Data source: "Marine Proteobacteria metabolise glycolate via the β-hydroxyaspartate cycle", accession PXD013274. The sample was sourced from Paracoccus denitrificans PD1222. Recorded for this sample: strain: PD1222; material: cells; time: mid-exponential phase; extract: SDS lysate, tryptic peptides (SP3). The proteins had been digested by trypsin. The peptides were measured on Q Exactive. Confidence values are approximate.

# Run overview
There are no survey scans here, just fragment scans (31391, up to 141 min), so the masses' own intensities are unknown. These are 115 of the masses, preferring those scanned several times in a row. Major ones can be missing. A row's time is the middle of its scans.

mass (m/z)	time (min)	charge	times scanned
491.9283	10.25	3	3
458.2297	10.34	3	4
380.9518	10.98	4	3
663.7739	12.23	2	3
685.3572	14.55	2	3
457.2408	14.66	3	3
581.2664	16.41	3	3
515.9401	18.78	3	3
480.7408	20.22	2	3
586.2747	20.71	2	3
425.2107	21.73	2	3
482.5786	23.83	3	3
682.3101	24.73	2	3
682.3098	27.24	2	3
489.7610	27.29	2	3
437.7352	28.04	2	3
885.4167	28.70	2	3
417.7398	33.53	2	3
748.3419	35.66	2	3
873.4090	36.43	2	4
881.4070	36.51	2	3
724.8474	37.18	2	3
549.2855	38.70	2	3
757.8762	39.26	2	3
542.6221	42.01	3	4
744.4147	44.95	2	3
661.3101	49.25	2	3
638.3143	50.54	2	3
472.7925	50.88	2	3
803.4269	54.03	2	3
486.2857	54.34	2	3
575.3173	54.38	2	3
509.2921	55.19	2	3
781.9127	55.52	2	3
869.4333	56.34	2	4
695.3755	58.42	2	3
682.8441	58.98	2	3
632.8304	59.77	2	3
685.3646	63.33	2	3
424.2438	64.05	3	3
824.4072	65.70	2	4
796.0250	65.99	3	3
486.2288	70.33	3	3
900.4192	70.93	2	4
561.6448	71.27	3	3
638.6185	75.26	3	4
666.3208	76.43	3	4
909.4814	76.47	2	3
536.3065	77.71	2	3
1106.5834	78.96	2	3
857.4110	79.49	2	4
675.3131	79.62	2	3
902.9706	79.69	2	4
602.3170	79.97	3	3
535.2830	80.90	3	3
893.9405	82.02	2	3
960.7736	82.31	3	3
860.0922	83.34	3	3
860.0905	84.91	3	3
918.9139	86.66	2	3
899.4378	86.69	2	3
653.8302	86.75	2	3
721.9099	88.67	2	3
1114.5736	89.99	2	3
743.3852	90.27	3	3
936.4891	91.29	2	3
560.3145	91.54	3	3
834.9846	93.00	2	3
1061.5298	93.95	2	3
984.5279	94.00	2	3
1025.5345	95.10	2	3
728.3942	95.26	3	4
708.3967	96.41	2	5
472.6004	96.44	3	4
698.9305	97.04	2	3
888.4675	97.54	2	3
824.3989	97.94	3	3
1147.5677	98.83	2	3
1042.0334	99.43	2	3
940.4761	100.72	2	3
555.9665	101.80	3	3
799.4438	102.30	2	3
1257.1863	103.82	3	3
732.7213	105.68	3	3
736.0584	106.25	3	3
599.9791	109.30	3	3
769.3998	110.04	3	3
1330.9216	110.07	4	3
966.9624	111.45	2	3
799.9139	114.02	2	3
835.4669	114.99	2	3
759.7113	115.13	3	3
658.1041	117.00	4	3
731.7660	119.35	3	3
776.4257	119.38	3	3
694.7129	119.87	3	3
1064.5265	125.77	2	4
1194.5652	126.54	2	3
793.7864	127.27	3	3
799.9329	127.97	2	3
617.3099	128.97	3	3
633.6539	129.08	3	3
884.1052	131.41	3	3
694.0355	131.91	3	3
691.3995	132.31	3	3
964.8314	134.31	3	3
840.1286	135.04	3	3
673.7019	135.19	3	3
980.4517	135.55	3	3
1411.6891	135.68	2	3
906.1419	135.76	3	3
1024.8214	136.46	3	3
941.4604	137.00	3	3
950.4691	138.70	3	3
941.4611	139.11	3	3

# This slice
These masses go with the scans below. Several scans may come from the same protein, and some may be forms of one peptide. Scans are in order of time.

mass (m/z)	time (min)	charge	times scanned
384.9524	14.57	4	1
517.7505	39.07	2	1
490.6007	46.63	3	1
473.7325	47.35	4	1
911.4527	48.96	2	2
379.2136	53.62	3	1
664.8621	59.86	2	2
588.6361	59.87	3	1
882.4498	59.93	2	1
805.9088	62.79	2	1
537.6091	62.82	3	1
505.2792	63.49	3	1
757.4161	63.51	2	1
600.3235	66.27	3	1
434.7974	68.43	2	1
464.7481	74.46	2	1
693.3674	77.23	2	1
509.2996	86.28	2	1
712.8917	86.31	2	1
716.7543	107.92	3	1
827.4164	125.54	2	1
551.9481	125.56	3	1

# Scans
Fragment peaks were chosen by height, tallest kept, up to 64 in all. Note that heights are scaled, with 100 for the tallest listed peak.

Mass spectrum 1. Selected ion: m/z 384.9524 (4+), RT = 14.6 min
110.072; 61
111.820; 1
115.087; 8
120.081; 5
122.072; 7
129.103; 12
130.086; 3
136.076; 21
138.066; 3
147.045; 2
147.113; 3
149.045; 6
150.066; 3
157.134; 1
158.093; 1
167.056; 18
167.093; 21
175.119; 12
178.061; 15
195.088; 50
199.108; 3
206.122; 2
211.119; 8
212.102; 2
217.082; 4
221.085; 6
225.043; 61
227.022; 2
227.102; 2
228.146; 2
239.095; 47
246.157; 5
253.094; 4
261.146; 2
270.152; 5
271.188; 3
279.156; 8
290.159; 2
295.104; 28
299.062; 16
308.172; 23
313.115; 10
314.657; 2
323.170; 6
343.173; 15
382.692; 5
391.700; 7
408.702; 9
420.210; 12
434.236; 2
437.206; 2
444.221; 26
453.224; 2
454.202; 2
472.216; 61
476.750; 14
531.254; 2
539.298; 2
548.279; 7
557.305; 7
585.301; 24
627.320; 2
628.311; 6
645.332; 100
Plausible peptides:
#1 ARDELIGHPNSTAR (confidence 0.99)
Peak identities: 110.072 = immonium H, 158.093 = y1-NH3+, 167.093 = int. GH-CO, 175.119 = y1+, 195.088 = int. GH, 211.119 = b2-NH3+, 212.102 = int. PN, 228.146 = b2+, 246.157 = y2+, 308.172 = int. IGH, 314.657 = y6-NH3++, 323.170 = y6++, 343.173 = b3+, 382.692 = y7-H2O++, 391.700 = y7++, 420.210 = y8++, 434.236 = y4+, 444.221 = a4+, 454.202 = b4-H2O+, 472.216 = b4+, 476.750 = y9++, 531.254 = y5-NH3+, 548.279 = y5+, 557.305 = a5+, 585.301 = b5+, 627.320 = y6-H2O+, 628.311 = y6-NH3+, 645.332 = y6+

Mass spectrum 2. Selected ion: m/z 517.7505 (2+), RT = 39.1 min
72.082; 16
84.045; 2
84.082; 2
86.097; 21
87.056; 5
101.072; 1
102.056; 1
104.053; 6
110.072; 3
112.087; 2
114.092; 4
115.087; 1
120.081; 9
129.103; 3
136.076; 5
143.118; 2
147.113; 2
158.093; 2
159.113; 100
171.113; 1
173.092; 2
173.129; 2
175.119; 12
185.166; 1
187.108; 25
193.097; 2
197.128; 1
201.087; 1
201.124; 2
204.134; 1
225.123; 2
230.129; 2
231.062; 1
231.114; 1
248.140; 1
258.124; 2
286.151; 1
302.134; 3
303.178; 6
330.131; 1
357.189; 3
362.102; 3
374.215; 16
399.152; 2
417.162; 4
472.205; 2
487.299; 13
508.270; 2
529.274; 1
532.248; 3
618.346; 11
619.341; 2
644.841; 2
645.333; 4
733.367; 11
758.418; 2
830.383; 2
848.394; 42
Plausible peptides:
#1 SVDDMIAGAR (confidence 0.99)
Peak identities: 72.082 = immonium V, 86.097 = immonium L/I, 104.053 = immonium M, 112.087 = immonium R-NH3, 158.093 = y1-NH3+, 159.113 = a2+, 175.119 = y1+, 187.108 = b2+, 231.062 = int. DD, 286.151 = y3-NH3+, 302.134 = b3+, 303.178 = y3+, 330.131 = int. VDD, 357.189 = y4-NH3+, 362.102 = int. DDM, 374.215 = y4+, 399.152 = b4-H2O+, 417.162 = b4+, 487.299 = y5+, 618.346 = y6+, 733.367 = y7+, 830.383 = y8-H2O+, 848.394 = y8+

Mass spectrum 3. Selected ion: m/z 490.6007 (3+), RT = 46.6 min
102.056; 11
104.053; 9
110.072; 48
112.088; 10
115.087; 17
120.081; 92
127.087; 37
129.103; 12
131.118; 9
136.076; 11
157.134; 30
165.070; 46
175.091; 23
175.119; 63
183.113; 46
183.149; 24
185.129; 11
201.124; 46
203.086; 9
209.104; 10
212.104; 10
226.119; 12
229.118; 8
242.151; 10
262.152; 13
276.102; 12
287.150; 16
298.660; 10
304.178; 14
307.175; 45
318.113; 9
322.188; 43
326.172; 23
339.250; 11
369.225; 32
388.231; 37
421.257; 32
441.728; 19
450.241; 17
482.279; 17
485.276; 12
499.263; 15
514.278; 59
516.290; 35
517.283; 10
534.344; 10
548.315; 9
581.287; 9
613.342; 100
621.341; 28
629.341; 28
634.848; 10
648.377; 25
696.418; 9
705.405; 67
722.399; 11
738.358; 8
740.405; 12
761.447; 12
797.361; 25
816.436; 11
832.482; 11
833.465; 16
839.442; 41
Plausible peptides:
#1 EVFRPIDPQNVR (confidence 0.99)
Peak identities: 102.056 = a1+, 112.088 = immonium R-NH3, 120.081 = immonium F, 175.119 = y1+, 201.124 = a2+, 226.119 = int. PQ, 229.118 = b2+, 298.660 = y5-NH3++, 304.178 = int. FR, 307.175 = y5++, 326.172 = int. PID, 388.231 = y3+, 499.263 = y4-NH3+, 514.278 = b4-H2O+, 516.290 = y4+, 613.342 = y5+, 621.341 = y10++, 629.341 = b5+, 839.442 = b7-H2O+

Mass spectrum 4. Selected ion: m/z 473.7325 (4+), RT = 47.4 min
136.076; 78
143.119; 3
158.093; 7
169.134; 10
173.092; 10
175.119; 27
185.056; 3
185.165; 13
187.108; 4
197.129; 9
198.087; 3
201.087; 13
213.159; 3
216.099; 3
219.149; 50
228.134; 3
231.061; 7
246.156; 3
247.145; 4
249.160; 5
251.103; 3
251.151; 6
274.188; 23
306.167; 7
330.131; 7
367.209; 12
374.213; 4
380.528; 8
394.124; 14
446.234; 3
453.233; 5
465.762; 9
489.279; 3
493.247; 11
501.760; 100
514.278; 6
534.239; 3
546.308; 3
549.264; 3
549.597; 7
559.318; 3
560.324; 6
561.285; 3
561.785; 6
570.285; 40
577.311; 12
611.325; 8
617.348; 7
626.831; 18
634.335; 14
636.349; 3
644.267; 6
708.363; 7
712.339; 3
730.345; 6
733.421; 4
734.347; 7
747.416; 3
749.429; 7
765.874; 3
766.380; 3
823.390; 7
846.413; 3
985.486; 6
Plausible peptides:
#1 FVDDYLHPGDRPAYAR (confidence 0.99)
Peak identities: 136.076 = immonium Y, 158.093 = y1-NH3+, 175.119 = y1+, 219.149 = a2+, 231.061 = int. DD, 246.156 = y2+, 247.145 = b2+, 251.151 = int. LH, 330.131 = int. VDD, 367.209 = y6++, 380.528 = y10+++, 394.124 = int. DDY, 453.233 = y8++, 493.247 = y9-NH3++, 501.760 = y9++, 549.264 = y14+++, 549.597 = b14+++, 561.285 = y10-H2O++, 570.285 = y10++, 577.311 = y5+, 626.831 = y11++, 708.363 = y12++, 765.874 = y13++, 766.380 = y13++ 13C, 823.390 = y14++, 985.486 = y9-NH3+

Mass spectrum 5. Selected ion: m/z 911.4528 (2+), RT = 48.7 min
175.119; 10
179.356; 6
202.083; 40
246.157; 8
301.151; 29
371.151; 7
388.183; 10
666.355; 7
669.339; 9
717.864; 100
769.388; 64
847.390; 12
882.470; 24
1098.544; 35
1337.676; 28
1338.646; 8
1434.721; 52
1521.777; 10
Plausible peptides:
#1 SNVSPPAATDLPPEAEAR (confidence 0.99)
Peak identities: 175.119 = y1+, 202.083 = b2+, 246.157 = y2+, 301.151 = b3+, 388.183 = b4+, 669.339 = y13++, 717.864 = y14++, 769.388 = y7+, 882.470 = y8+, 1098.544 = y10+, 1337.676 = y13+, 1434.721 = y14+

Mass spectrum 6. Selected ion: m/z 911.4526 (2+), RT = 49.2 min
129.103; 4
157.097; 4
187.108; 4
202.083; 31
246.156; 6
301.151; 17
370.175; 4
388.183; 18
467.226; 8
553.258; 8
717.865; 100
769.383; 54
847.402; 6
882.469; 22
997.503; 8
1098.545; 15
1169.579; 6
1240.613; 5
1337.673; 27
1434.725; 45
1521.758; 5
Same precursor as scan 5. The peaks in common include scan 5's b4+, y2+, y7+, y8+, y10+, y13+, y14+ and y14++.
Plausible peptides:
#1 SNVSPPAATDLPPEAEAR (confidence 0.99)
Peak identities: 187.108 = int. VS, 202.083 = b2+, 246.156 = y2+, 301.151 = b3+, 370.175 = b4-H2O+, 388.183 = b4+, 467.226 = b5-H2O+, 717.865 = y14++, 769.383 = y7+, 882.469 = y8+, 997.503 = y9+, 1098.545 = y10+, 1169.579 = y11+, 1240.613 = y12+, 1337.673 = y13+, 1434.725 = y14+, 1521.758 = y15+

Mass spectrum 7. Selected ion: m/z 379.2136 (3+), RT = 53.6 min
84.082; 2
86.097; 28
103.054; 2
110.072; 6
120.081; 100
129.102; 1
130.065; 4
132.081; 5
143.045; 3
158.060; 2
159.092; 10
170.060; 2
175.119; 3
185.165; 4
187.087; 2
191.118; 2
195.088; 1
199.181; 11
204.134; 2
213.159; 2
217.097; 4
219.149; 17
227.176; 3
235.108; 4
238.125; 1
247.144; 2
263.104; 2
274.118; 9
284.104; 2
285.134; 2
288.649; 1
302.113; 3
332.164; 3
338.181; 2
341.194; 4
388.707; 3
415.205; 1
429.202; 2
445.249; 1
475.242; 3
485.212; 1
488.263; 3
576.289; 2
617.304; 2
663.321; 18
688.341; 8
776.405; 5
Plausible peptides:
#1 FVLLSTHYR (confidence 0.99)
Peak identities: 86.097 = immonium L/I, 110.072 = immonium H, 120.081 = immonium F, 175.119 = y1+, 185.165 = int. VL-CO, 199.181 = int. LL-CO, 213.159 = int. VL, 219.149 = a2+, 227.176 = int. LL, 238.125 = y3++, 247.144 = b2+, 288.649 = y4++, 332.164 = y5++, 338.181 = y2+, 388.707 = y6++, 445.249 = y7++, 475.242 = y3+, 576.289 = y4+, 663.321 = y5+, 776.405 = y6+

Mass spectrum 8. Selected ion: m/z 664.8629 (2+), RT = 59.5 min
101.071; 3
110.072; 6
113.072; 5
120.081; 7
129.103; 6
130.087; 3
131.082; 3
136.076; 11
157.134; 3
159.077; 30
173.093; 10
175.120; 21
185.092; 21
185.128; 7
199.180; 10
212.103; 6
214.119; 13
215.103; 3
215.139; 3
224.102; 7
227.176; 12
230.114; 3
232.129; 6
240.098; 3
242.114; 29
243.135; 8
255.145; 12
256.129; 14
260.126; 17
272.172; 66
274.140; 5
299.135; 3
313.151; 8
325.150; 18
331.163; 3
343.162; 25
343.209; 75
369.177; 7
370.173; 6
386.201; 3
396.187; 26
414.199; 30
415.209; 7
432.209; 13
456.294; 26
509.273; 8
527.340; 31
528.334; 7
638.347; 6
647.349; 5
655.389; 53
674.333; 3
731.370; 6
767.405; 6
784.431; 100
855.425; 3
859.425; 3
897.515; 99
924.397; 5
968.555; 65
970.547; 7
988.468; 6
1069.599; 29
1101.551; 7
Plausible peptides:
#1 TGTTALEQALAPR (confidence 0.99)
Peak identities: 101.071 = immonium Q, 131.082 = a2+, 157.134 = int. AL-CO, 159.077 = b2+, 173.093 = int. TA, 175.120 = y1+, 185.128 = int. AL, 215.139 = int. LE-CO, 232.129 = a3+, 242.114 = b3-H2O+, 243.135 = int. LE, 255.145 = y2-NH3+, 256.129 = int. TTA-H2O, 260.126 = b3+, 272.172 = y2+, 274.140 = int. TTA, 331.163 = int. GTTA, 343.162 = b4-H2O+, 343.209 = y3+, 414.199 = b5-H2O+, 432.209 = b5+, 456.294 = y4+, 655.389 = y6+, 674.333 = b7+, 767.405 = y7-NH3+, 784.431 = y7+, 855.425 = b9-H2O+, 897.515 = y8+, 968.555 = y9+, 1069.599 = y10+
Apparently also in the isolation window: LLLEQGDVDVAR [z=2] - 227.176 = b2+, 731.370 = y7+, 859.425 = y8+, 988.468 = y9+, 1101.551 = y10+

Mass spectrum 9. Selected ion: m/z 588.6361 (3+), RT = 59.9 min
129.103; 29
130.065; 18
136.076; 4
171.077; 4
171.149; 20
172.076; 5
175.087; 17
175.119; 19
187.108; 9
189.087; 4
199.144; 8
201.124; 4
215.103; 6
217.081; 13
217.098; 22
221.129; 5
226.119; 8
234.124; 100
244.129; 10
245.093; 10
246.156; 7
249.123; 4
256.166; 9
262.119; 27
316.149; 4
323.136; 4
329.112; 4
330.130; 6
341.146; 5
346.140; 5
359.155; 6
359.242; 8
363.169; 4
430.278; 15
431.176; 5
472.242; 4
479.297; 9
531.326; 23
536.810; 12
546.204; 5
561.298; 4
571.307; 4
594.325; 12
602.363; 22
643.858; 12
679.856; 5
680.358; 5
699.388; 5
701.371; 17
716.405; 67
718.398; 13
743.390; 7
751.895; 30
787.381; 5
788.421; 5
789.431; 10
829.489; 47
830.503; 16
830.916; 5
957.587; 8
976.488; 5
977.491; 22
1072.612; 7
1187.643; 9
Plausible peptides:
#1 NFTDVDDKINATALAR (confidence 0.99)
Peak identities: 175.119 = y1+, 187.108 = int. DV-CO, 189.087 = int. TD-CO, 215.103 = int. DV, 217.081 = int. TD, 221.129 = int. FT-CO, 234.124 = a2+, 244.129 = int. DK, 245.093 = b2-NH3+, 246.156 = y2+, 249.123 = int. FT, 256.166 = int. ALA, 262.119 = b2+, 316.149 = int. TDV, 330.130 = int. DVD, 346.140 = b3-NH3+, 359.155 = int. DDK, 359.242 = y3+, 363.169 = b3+, 430.278 = y4+, 431.176 = int. TDVD, 472.242 = int. DDKI, 479.297 = y9++, 531.326 = y5+, 536.810 = y10++, 594.325 = y11++, 602.363 = y6+, 643.858 = y12++, 701.371 = y13++, 716.405 = y7+, 751.895 = y14++, 829.489 = y8+, 957.587 = y9+, 1072.612 = y10+, 1187.643 = y11+

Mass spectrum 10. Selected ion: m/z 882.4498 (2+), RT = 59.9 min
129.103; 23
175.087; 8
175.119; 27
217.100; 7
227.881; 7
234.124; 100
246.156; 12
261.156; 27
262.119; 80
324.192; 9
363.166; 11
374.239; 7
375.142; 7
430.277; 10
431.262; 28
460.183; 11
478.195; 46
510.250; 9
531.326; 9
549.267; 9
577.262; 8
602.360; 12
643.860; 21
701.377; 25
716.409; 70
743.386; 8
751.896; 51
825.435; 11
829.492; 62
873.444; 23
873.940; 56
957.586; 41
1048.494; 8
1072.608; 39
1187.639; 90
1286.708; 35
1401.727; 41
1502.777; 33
Same neutral mass as scan 9, at another charge and at about the same time. The peaks in common include scan 9's y7+, y8+, y9+, y10+, y11+, y12++, y13++ and y14++.
Plausible peptides:
#1 NFTDVDDKINATALAR (confidence 0.99)
Peak identities: 175.119 = y1+, 234.124 = a2+, 246.156 = y2+, 262.119 = b2+, 363.166 = b3+, 430.277 = y4+, 460.183 = b4-H2O+, 478.195 = b4+, 531.326 = y5+, 549.267 = a5+, 577.262 = b5+, 602.360 = y6+, 643.860 = y12++, 701.377 = y13++, 716.409 = y7+, 743.386 = y14-NH3++, 751.896 = y14++, 825.435 = y15++, 829.492 = y8+, 873.444 = prec-H2O++, 873.940 = prec-NH3++, 957.586 = y9+, 1048.494 = b9+, 1072.608 = y10+, 1187.639 = y11+, 1286.708 = y12+, 1401.727 = y13+, 1502.777 = y14+

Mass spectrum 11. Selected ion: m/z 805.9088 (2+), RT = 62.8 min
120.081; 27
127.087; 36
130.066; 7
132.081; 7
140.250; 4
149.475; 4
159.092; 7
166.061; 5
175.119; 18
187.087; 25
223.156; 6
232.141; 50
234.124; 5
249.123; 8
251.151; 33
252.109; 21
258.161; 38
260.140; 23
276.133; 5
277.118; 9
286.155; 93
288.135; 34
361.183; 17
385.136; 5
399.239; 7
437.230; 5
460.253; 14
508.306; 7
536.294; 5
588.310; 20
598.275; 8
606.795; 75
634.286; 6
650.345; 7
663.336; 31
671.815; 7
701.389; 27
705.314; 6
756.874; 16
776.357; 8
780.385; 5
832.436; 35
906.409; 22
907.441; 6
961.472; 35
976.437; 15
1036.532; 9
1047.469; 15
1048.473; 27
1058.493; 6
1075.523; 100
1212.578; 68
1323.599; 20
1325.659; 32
Plausible peptides:
#1 VWLHNEMLQVEGR (confidence 0.99)
Peak identities: 159.092 = immonium W, 175.119 = y1+, 223.156 = int. LH-CO, 232.141 = y2+, 251.151 = int. LH, 252.109 = int. HN, 258.161 = a2+, 286.155 = b2+, 361.183 = y3+, 399.239 = b3+, 437.230 = int. WLH, 460.253 = y4+, 508.306 = a4+, 536.294 = b4+, 588.310 = y5+, 598.275 = y10-NH3++, 606.795 = y10++, 650.345 = b5+, 663.336 = y11++, 701.389 = y6+, 832.436 = y7+, 961.472 = y8+, 1058.493 = y9-NH3+, 1075.523 = y9+, 1212.578 = y10+, 1325.659 = y11+
Apparently also in the isolation window: TWFQAAEAAGDETGR [z=2] - 288.135 = b2+, 705.314 = y7+, 776.357 = y8+, 976.437 = y10+, 1047.469 = y11+

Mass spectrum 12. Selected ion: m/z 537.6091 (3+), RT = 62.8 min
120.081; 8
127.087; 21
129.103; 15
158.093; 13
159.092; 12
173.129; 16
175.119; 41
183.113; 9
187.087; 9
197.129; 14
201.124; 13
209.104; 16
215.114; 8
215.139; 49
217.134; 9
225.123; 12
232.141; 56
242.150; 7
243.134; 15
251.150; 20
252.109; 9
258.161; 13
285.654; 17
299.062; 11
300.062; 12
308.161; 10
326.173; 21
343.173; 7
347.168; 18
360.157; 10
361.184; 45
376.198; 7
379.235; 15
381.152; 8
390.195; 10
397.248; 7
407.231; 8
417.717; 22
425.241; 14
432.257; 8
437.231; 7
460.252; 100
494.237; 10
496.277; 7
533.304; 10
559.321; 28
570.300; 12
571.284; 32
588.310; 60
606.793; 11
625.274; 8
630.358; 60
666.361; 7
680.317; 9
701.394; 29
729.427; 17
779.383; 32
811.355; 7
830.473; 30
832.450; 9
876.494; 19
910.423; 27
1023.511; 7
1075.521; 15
The same neutral mass as scan 11, in a different charge state and at about the same time. Recurring here: scan 11's y1+, y2+, y3+, y4+, y5+, y6+, y9+ and y10++.
Plausible peptides:
#1 VWLHNEMLQVEGR (confidence 0.99)
Peak identities: 158.093 = y1-NH3+, 159.092 = immonium W, 175.119 = y1+, 215.114 = y2-NH3+, 232.141 = y2+, 242.150 = int. LQ, 251.150 = int. LH, 252.109 = int. HN, 258.161 = a2+, 285.654 = y5-H2O++, 343.173 = y3-H2O+, 361.184 = y3+, 381.152 = int. HNE, 390.195 = b6++, 437.231 = int. WLH, 460.252 = y4+, 494.237 = int. LHNE, 570.300 = y5-H2O+, 571.284 = y5-NH3+, 588.310 = y5+, 606.793 = y10++, 701.394 = y6+, 779.383 = b6+, 910.423 = b7+, 1023.511 = b8+, 1075.521 = y9+

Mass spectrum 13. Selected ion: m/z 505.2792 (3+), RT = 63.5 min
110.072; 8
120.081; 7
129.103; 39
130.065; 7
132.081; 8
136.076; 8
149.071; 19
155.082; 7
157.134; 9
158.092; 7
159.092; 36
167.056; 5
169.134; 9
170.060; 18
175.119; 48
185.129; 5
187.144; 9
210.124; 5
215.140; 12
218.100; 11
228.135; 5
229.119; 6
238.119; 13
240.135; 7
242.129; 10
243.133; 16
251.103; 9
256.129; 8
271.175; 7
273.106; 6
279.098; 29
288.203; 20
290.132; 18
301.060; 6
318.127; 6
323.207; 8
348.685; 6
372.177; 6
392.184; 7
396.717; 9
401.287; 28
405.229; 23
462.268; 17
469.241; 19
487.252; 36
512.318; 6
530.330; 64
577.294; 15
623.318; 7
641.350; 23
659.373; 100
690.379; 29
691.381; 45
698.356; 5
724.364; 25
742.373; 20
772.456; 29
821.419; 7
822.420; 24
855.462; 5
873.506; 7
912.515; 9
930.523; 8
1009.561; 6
Plausible peptides:
#1 KEAGTPGTLEELIR (confidence 0.99)
Peak identities: 155.082 = int. PG, 158.092 = y1-NH3+, 175.119 = y1+, 187.144 = int. TL-CO, 215.140 = int. TL, 238.119 = int. GTP-H2O, 240.135 = b2-H2O+, 243.133 = int. LE, 256.129 = int. GTP, 271.175 = y2-NH3+, 288.203 = y2+, 372.177 = int. LEE, 401.287 = y3+, 469.241 = b5-H2O+, 487.252 = b5+, 512.318 = y4-H2O+, 530.330 = y4+, 623.318 = b7-H2O+, 659.373 = y5+, 724.364 = b8-H2O+, 742.373 = b8+, 772.456 = y6+, 855.462 = b9+, 873.506 = y7+, 912.515 = y8-H2O+, 930.523 = y8+, 1009.561 = y9-H2O+

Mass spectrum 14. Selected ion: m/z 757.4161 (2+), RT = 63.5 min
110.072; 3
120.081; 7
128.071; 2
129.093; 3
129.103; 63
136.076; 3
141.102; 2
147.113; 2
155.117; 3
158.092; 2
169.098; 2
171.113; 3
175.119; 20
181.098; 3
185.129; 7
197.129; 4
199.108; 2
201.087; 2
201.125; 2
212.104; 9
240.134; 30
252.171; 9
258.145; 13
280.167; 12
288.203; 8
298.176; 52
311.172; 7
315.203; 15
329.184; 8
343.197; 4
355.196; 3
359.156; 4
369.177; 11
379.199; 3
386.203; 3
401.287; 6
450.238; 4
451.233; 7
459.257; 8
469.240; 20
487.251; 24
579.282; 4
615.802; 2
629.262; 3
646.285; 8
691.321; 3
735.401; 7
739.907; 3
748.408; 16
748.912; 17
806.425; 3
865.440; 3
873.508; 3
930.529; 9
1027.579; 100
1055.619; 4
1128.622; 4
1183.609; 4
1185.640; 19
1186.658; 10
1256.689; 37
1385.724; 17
Same neutral mass as scan 13, at another charge and at about the same time. Shared peaks include scan 13's b5+, y1+, y2+, y3+, y7+ and y8+.
Plausible peptides:
#1 KEAGTPGTLEELIR (confidence 0.99)
Peak identities: 158.092 = y1-NH3+, 171.113 = int. TP-CO, 175.119 = y1+, 181.098 = int. TP-H2O, 199.108 = int. TP, 201.087 = int. EA, 240.134 = b2-H2O+, 258.145 = b2+, 288.203 = y2+, 311.172 = b3-H2O+, 329.184 = b3+, 359.156 = int. EAGT, 369.177 = b4-NH3+, 386.203 = b4+, 401.287 = y3+, 459.257 = a5+, 469.240 = b5-H2O+, 487.251 = b5+, 748.408 = prec-H2O++, 748.912 = prec-NH3++, 873.508 = y7+, 930.529 = y8+, 1027.579 = y9+, 1128.622 = y10+, 1185.640 = y11+, 1256.689 = y12+, 1385.724 = y13+

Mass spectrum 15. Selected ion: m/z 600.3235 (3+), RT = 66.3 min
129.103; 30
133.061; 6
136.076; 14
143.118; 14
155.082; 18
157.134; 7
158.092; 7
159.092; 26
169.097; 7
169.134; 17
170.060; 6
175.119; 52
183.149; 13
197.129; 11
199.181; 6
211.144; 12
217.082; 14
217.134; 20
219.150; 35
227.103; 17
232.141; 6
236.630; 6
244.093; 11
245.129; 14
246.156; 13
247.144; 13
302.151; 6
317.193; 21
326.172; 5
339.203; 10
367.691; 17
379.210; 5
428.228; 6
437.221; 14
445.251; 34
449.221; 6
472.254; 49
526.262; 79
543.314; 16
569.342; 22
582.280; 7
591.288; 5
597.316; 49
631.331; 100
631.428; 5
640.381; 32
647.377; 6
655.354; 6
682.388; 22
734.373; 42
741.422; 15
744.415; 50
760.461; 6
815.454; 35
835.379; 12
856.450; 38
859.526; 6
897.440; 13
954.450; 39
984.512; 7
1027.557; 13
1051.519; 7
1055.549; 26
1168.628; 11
Plausible peptides:
#1 LRDALATDQAIWQAAR (confidence 0.99)
Peak identities: 158.092 = y1-NH3+, 159.092 = immonium W, 175.119 = y1+, 217.082 = int. TD, 244.093 = int. DQ, 246.156 = y2+, 317.193 = y3+, 428.228 = y4-NH3+, 445.251 = y4+, 472.254 = y8++, 569.342 = b5+, 631.331 = y5+, 640.381 = b6+, 741.422 = b7+, 744.415 = y6+, 815.454 = y7+, 856.450 = b8+, 984.512 = b9+, 1027.557 = a10+, 1055.549 = b10+, 1168.628 = b11+
Apparently also in the isolation window: FPGYHAFFGR [z=2] - 232.141 = y2+, 245.129 = b2+, 302.151 = b3+, 379.210 = y3+, 597.316 = y5+, 734.373 = y6+, 897.440 = y7+

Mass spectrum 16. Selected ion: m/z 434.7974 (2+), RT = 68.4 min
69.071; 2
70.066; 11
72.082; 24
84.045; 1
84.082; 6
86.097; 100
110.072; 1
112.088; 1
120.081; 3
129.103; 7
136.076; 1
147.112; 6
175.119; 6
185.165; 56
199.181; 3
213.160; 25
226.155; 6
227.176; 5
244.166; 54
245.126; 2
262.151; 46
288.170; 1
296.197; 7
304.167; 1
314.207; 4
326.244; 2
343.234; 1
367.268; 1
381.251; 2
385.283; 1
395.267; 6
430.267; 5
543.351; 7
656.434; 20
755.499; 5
Plausible peptides:
#1 IVLLSVPK (confidence 0.99)
Peak identities: 70.066 = immonium P, 72.082 = immonium V, 84.082 = immonium K-NH3, 86.097 = immonium L/I, 129.103 = y1-H2O+, 147.112 = y1+, 185.165 = a2+, 199.181 = int. LL-CO, 213.160 = b2+, 226.155 = y2-H2O+, 227.176 = int. LL, 244.166 = y2+, 296.197 = int. LLS-H2O, 314.207 = int. LLS, 326.244 = b3+, 343.234 = y3+, 430.267 = y4+, 543.351 = y5+, 656.434 = y6+, 755.499 = y7+

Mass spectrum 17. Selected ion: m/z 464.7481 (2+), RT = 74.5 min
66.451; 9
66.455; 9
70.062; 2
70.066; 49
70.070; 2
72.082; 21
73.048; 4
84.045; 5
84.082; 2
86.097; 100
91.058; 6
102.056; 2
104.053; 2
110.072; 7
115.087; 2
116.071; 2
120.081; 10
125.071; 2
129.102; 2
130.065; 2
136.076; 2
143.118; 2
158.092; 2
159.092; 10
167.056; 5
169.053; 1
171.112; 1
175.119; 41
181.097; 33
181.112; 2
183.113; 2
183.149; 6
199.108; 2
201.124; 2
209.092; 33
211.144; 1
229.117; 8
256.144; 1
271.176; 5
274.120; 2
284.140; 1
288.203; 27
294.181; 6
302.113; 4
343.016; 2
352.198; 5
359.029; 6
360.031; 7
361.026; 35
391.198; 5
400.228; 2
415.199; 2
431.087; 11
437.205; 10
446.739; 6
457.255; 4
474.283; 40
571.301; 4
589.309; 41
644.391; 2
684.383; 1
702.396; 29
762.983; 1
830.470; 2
Plausible peptides:
#1 EPLDWLR (confidence 0.98)
Peak identities: 70.066 = immonium P, 84.045 = immonium E-H2O, 86.097 = immonium L/I, 102.056 = a1+, 158.092 = y1-NH3+, 159.092 = immonium W, 175.119 = y1+, 183.149 = int. PL-CO, 199.108 = a2+, 201.124 = int. LD-CO, 209.092 = b2-H2O+, 211.144 = int. PL, 229.117 = int. LD, 271.176 = y2-NH3+, 274.120 = int. DW-CO, 288.203 = y2+, 302.113 = int. DW, 400.228 = y6++, 415.199 = int. LDW, 437.205 = b4-H2O+, 457.255 = y3-NH3+, 474.283 = y3+, 571.301 = y4-H2O+, 589.309 = y4+, 684.383 = y5-H2O+, 702.396 = y5+

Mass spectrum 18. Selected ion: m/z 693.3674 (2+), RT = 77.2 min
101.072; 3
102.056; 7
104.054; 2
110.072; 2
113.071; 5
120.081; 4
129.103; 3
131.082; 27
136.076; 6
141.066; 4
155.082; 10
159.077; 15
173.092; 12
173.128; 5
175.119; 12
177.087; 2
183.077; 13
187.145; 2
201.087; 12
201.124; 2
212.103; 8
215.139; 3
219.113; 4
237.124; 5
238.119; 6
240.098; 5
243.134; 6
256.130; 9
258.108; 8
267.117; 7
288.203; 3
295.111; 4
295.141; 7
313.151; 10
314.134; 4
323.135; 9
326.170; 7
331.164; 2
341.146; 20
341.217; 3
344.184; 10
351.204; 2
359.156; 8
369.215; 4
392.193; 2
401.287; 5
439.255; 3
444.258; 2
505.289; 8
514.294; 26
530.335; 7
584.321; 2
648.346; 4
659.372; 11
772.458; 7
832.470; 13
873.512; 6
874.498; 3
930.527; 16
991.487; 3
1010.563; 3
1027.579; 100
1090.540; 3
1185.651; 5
Relative to scan 13, the neutral mass is about 128.10 Da lighter. The peaks in common include that scan's y1+, y2+, y3+, y4+, y5+, y6+, y7+ and y8+. Shifted by that mass: scan 13's b5+ to 359.156 (b4+ here).
Plausible peptides:
#1 EAGTPGTLEELIR (confidence 0.99)
Peak identities: 102.056 = a1+, 131.082 = int. GT-CO, 141.066 = int. GT-H2O, 155.082 = int. PG, 159.077 = int. GT, 173.092 = a2+, 175.119 = y1+, 183.077 = b2-H2O+, 187.145 = int. TL-CO, 201.087 = b2+, 215.139 = int. TL, 238.119 = int. GTP-H2O, 240.098 = b3-H2O+, 243.134 = int. LE, 256.130 = int. GTP, 258.108 = b3+, 288.203 = y2+, 313.151 = int. GTPG, 326.170 = int. TLE-H2O, 331.164 = a4+, 341.146 = b4-H2O+, 344.184 = int. TLE, 359.156 = b4+, 369.215 = int. PGTL, 401.287 = y3+, 505.289 = y9-H2O++, 514.294 = y9++, 530.335 = y4+, 584.321 = y11-H2O++, 659.372 = y5+, 772.458 = y6+, 873.512 = y7+, 930.527 = y8+, 1027.579 = y9+, 1185.651 = y11+

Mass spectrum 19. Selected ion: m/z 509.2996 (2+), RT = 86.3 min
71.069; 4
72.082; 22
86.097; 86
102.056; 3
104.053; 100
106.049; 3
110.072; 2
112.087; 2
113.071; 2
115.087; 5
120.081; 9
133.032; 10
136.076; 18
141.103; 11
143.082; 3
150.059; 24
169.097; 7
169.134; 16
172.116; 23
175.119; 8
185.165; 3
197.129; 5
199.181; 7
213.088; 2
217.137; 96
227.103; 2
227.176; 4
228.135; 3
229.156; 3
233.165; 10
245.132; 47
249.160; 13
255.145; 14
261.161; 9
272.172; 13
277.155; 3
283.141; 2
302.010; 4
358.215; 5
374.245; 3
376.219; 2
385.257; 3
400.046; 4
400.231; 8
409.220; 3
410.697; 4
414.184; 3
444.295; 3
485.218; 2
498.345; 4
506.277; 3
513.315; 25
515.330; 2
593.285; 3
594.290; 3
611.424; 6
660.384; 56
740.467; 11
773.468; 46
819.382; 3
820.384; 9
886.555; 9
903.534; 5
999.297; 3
Plausible peptides:
#1 MLIFLQPR (confidence 0.99)
Peak identities: 86.097 = immonium L/I, 104.053 = immonium M, 112.087 = immonium R-NH3, 120.081 = immonium F, 175.119 = y1+, 199.181 = int. LI-CO, 217.137 = a2+, 227.176 = int. LI, 233.165 = int. IF-CO, 245.132 = b2+, 255.145 = y2-NH3+, 261.161 = int. IF, 272.172 = y2+, 358.215 = b3+, 374.245 = int. LIF, 400.231 = y3+, 513.315 = y4+, 660.384 = y5+, 773.468 = y6+, 886.555 = y7+

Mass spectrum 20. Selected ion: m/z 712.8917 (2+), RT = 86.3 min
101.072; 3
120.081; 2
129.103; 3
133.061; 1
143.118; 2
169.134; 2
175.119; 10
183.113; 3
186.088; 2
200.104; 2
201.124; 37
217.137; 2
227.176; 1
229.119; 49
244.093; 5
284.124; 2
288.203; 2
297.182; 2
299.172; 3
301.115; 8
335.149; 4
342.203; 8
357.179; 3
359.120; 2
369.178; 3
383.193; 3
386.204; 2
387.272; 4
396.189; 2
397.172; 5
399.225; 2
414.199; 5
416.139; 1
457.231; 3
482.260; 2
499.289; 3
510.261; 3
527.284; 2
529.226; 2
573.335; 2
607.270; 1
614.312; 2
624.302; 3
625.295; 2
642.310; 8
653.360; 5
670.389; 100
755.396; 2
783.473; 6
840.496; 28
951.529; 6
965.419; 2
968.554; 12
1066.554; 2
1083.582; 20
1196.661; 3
Plausible peptides:
#1 DLLDQGIPGEVIR (confidence 0.99)
Peak identities: 101.072 = immonium Q, 175.119 = y1+, 186.088 = int. QG, 201.124 = a2+, 227.176 = int. LL, 229.119 = b2+, 244.093 = int. DQ, 284.124 = int. PGE, 288.203 = y2+, 299.172 = int. QGI, 301.115 = int. DQG, 342.203 = b3+, 357.179 = int. LDQ, 383.193 = int. PGEV, 387.272 = y3+, 399.225 = int. GEVI, 414.199 = int. LDQG, 457.231 = b4+, 499.289 = y4-NH3+, 573.335 = y5+, 614.312 = a6+, 624.302 = b6-H2O+, 642.310 = b6+, 653.360 = y6-NH3+, 670.389 = y6+, 755.396 = b7+, 783.473 = y7+, 840.496 = y8+, 951.529 = y9-NH3+, 968.554 = y9+, 1066.554 = y10-NH3+, 1083.582 = y10+, 1196.661 = y11+

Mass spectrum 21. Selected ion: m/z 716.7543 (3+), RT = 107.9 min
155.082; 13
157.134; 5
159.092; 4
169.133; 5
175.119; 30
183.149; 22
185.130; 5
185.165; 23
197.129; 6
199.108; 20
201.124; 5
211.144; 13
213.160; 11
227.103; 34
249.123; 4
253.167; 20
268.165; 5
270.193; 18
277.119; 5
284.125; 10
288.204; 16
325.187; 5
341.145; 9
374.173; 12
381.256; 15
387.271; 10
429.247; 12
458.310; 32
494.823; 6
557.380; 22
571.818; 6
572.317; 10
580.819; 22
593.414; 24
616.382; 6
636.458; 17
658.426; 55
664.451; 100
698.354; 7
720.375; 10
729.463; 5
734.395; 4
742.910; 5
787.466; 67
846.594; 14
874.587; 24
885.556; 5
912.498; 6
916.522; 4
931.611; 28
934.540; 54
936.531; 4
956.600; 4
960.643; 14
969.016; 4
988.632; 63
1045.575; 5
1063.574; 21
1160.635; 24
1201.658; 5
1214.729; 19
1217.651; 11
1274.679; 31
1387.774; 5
Plausible peptides:
#1 IRPLLAPLGGPEFETVAVIR (confidence 0.99)
Peak identities: 155.082 = int. GP, 157.134 = int. LA-CO, 175.119 = y1+, 183.149 = int. PL-CO, 185.130 = int. LA, 185.165 = int. VI-CO, 199.108 = int. PE-CO, 201.124 = int. TV, 211.144 = int. PL, 213.160 = int. VI, 227.103 = int. PE, 249.123 = int. EF-CO, 253.167 = b2-NH3+, 268.165 = int. PLG, 270.193 = b2+, 277.119 = int. EF, 284.125 = int. GPE, 288.204 = y2+, 325.187 = int. PLGG, 341.145 = int. GGPE, 374.173 = int. PEF, 381.256 = b7++, 387.271 = y3+, 458.310 = y4+, 494.823 = b10++, 557.380 = y5+, 571.818 = y10-H2O++, 580.819 = y10++, 593.414 = b5+, 636.458 = a6+, 658.426 = y6+, 664.451 = b6+, 734.395 = y14-NH3++, 742.910 = y14++, 787.466 = y7+, 846.594 = a8+, 874.587 = b8+, 916.522 = y8-H2O+, 931.611 = b9+, 934.540 = y8+, 960.643 = a10+, 988.632 = b10+, 1045.575 = y9-H2O+, 1063.574 = y9+, 1160.635 = y10+, 1214.729 = b12+, 1217.651 = y11+, 1274.679 = y12+, 1387.774 = y13+

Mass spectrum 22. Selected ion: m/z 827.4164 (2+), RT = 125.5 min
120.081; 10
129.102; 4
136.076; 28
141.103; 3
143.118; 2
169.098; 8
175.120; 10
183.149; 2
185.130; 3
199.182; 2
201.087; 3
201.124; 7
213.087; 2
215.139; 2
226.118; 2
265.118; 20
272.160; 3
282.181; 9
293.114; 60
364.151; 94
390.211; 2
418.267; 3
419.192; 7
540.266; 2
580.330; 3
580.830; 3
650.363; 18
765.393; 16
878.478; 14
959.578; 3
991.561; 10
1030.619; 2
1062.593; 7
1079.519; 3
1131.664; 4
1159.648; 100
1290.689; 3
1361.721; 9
Plausible peptides:
#1 YEAMPALIDFLSQR (confidence 0.99)
Peak identities: 120.081 = immonium F, 136.076 = immonium Y, 141.103 = int. PA-CO, 169.098 = int. PA, 175.120 = y1+, 185.130 = int. AL, 201.087 = int. EA, 201.124 = int. LS, 265.118 = a2+, 282.181 = int. PAL, 293.114 = b2+, 364.151 = b3+, 390.211 = y3+, 580.330 = y10++, 580.830 = y10++ 13C, 650.363 = y5+, 765.393 = y6+, 878.478 = y7+, 991.561 = y8+, 1062.593 = y9+, 1159.648 = y10+, 1290.689 = y11+, 1361.721 = y12+

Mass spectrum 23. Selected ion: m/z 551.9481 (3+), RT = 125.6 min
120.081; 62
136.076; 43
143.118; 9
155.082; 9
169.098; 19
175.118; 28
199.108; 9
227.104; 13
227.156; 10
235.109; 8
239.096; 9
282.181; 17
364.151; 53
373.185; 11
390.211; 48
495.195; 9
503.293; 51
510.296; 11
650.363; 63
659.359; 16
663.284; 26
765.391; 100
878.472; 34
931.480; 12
The same neutral mass as scan 22, in a different charge state and at about the same time. Shared peaks include that scan's b3+, y1+, y3+, y5+, y6+ and y7+.
Plausible peptides:
#1 YEAMPALIDFLSQR (confidence 0.99)
Peak identities: 120.081 = immonium F, 136.076 = immonium Y, 169.098 = int. PA, 175.118 = y1+, 282.181 = int. PAL, 364.151 = b3+, 373.185 = y3-NH3+, 390.211 = y3+, 495.195 = b4+, 503.293 = y4+, 510.296 = int. PALID, 650.363 = y5+, 663.284 = b6+, 765.391 = y6+, 878.472 = y7+

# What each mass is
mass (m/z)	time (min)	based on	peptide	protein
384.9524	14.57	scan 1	ARDELIGHPNSTAR	Gamma-glutamyl kinase (A1B8U3)
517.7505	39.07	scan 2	SVDDMIAGAR	cysS
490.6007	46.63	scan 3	EVFRPIDPQNVR	cysS
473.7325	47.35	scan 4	FVDDYLHPGDRPAYAR	Gamma-glutamyl kinase (A1B8U3)
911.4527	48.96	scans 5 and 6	SNVSPPAATDLPPEAEAR	Gamma-glutamyl kinase (A1B8U3)
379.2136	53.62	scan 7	FVLLSTHYR	cysS
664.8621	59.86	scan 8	TGTTALEQALAPR	Gamma-glutamyl kinase (A1B8U3)
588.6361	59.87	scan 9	NFTDVDDKINATALAR	cysS
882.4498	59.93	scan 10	NFTDVDDKINATALAR	cysS
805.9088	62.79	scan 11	VWLHNEMLQVEGR	cysS
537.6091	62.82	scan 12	VWLHNEMLQVEGR	cysS
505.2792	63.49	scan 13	KEAGTPGTLEELIR	cysS
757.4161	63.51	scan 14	KEAGTPGTLEELIR	cysS
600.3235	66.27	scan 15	LRDALATDQAIWQAAR	Gamma-glutamyl kinase (A1B8U3)
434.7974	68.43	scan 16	IVLLSVPK	Gamma-glutamyl kinase (A1B8U3)
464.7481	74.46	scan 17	EPLDWLR	Gamma-glutamyl kinase (A1B8U3)
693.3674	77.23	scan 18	EAGTPGTLEELIR	cysS
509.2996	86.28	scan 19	MLIFLQPR	Gamma-glutamyl kinase (A1B8U3)
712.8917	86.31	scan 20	DLLDQGIPGEVIR	cysS
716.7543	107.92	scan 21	IRPLLAPLGGPEFETVAVIR	Gamma-glutamyl kinase (A1B8U3)
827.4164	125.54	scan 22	YEAMPALIDFLSQR	Gamma-glutamyl kinase (A1B8U3)
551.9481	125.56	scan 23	YEAMPALIDFLSQR	Gamma-glutamyl kinase (A1B8U3)

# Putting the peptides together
- Scans 1, 4, 5, 6, 8, 15, 16, 17, 19, 21, 22 and 23: 10 peptides of Gamma-glutamyl kinase (Pden_3871, A1B8U3). These scans cover residues 1-29, 52-78, 85-98, 104-119, 142-155 and 165-198 of its 201 residues.
- Scans 2, 3, 7, 9, 10, 11, 12, 13, 14, 18 and 20: 8 peptides of Cysteine--tRNA ligase (cysS, A1B9D5). These scans cover residues 15-26, 70-99, 171-180, 266-278 and 292-313 of its 462 residues.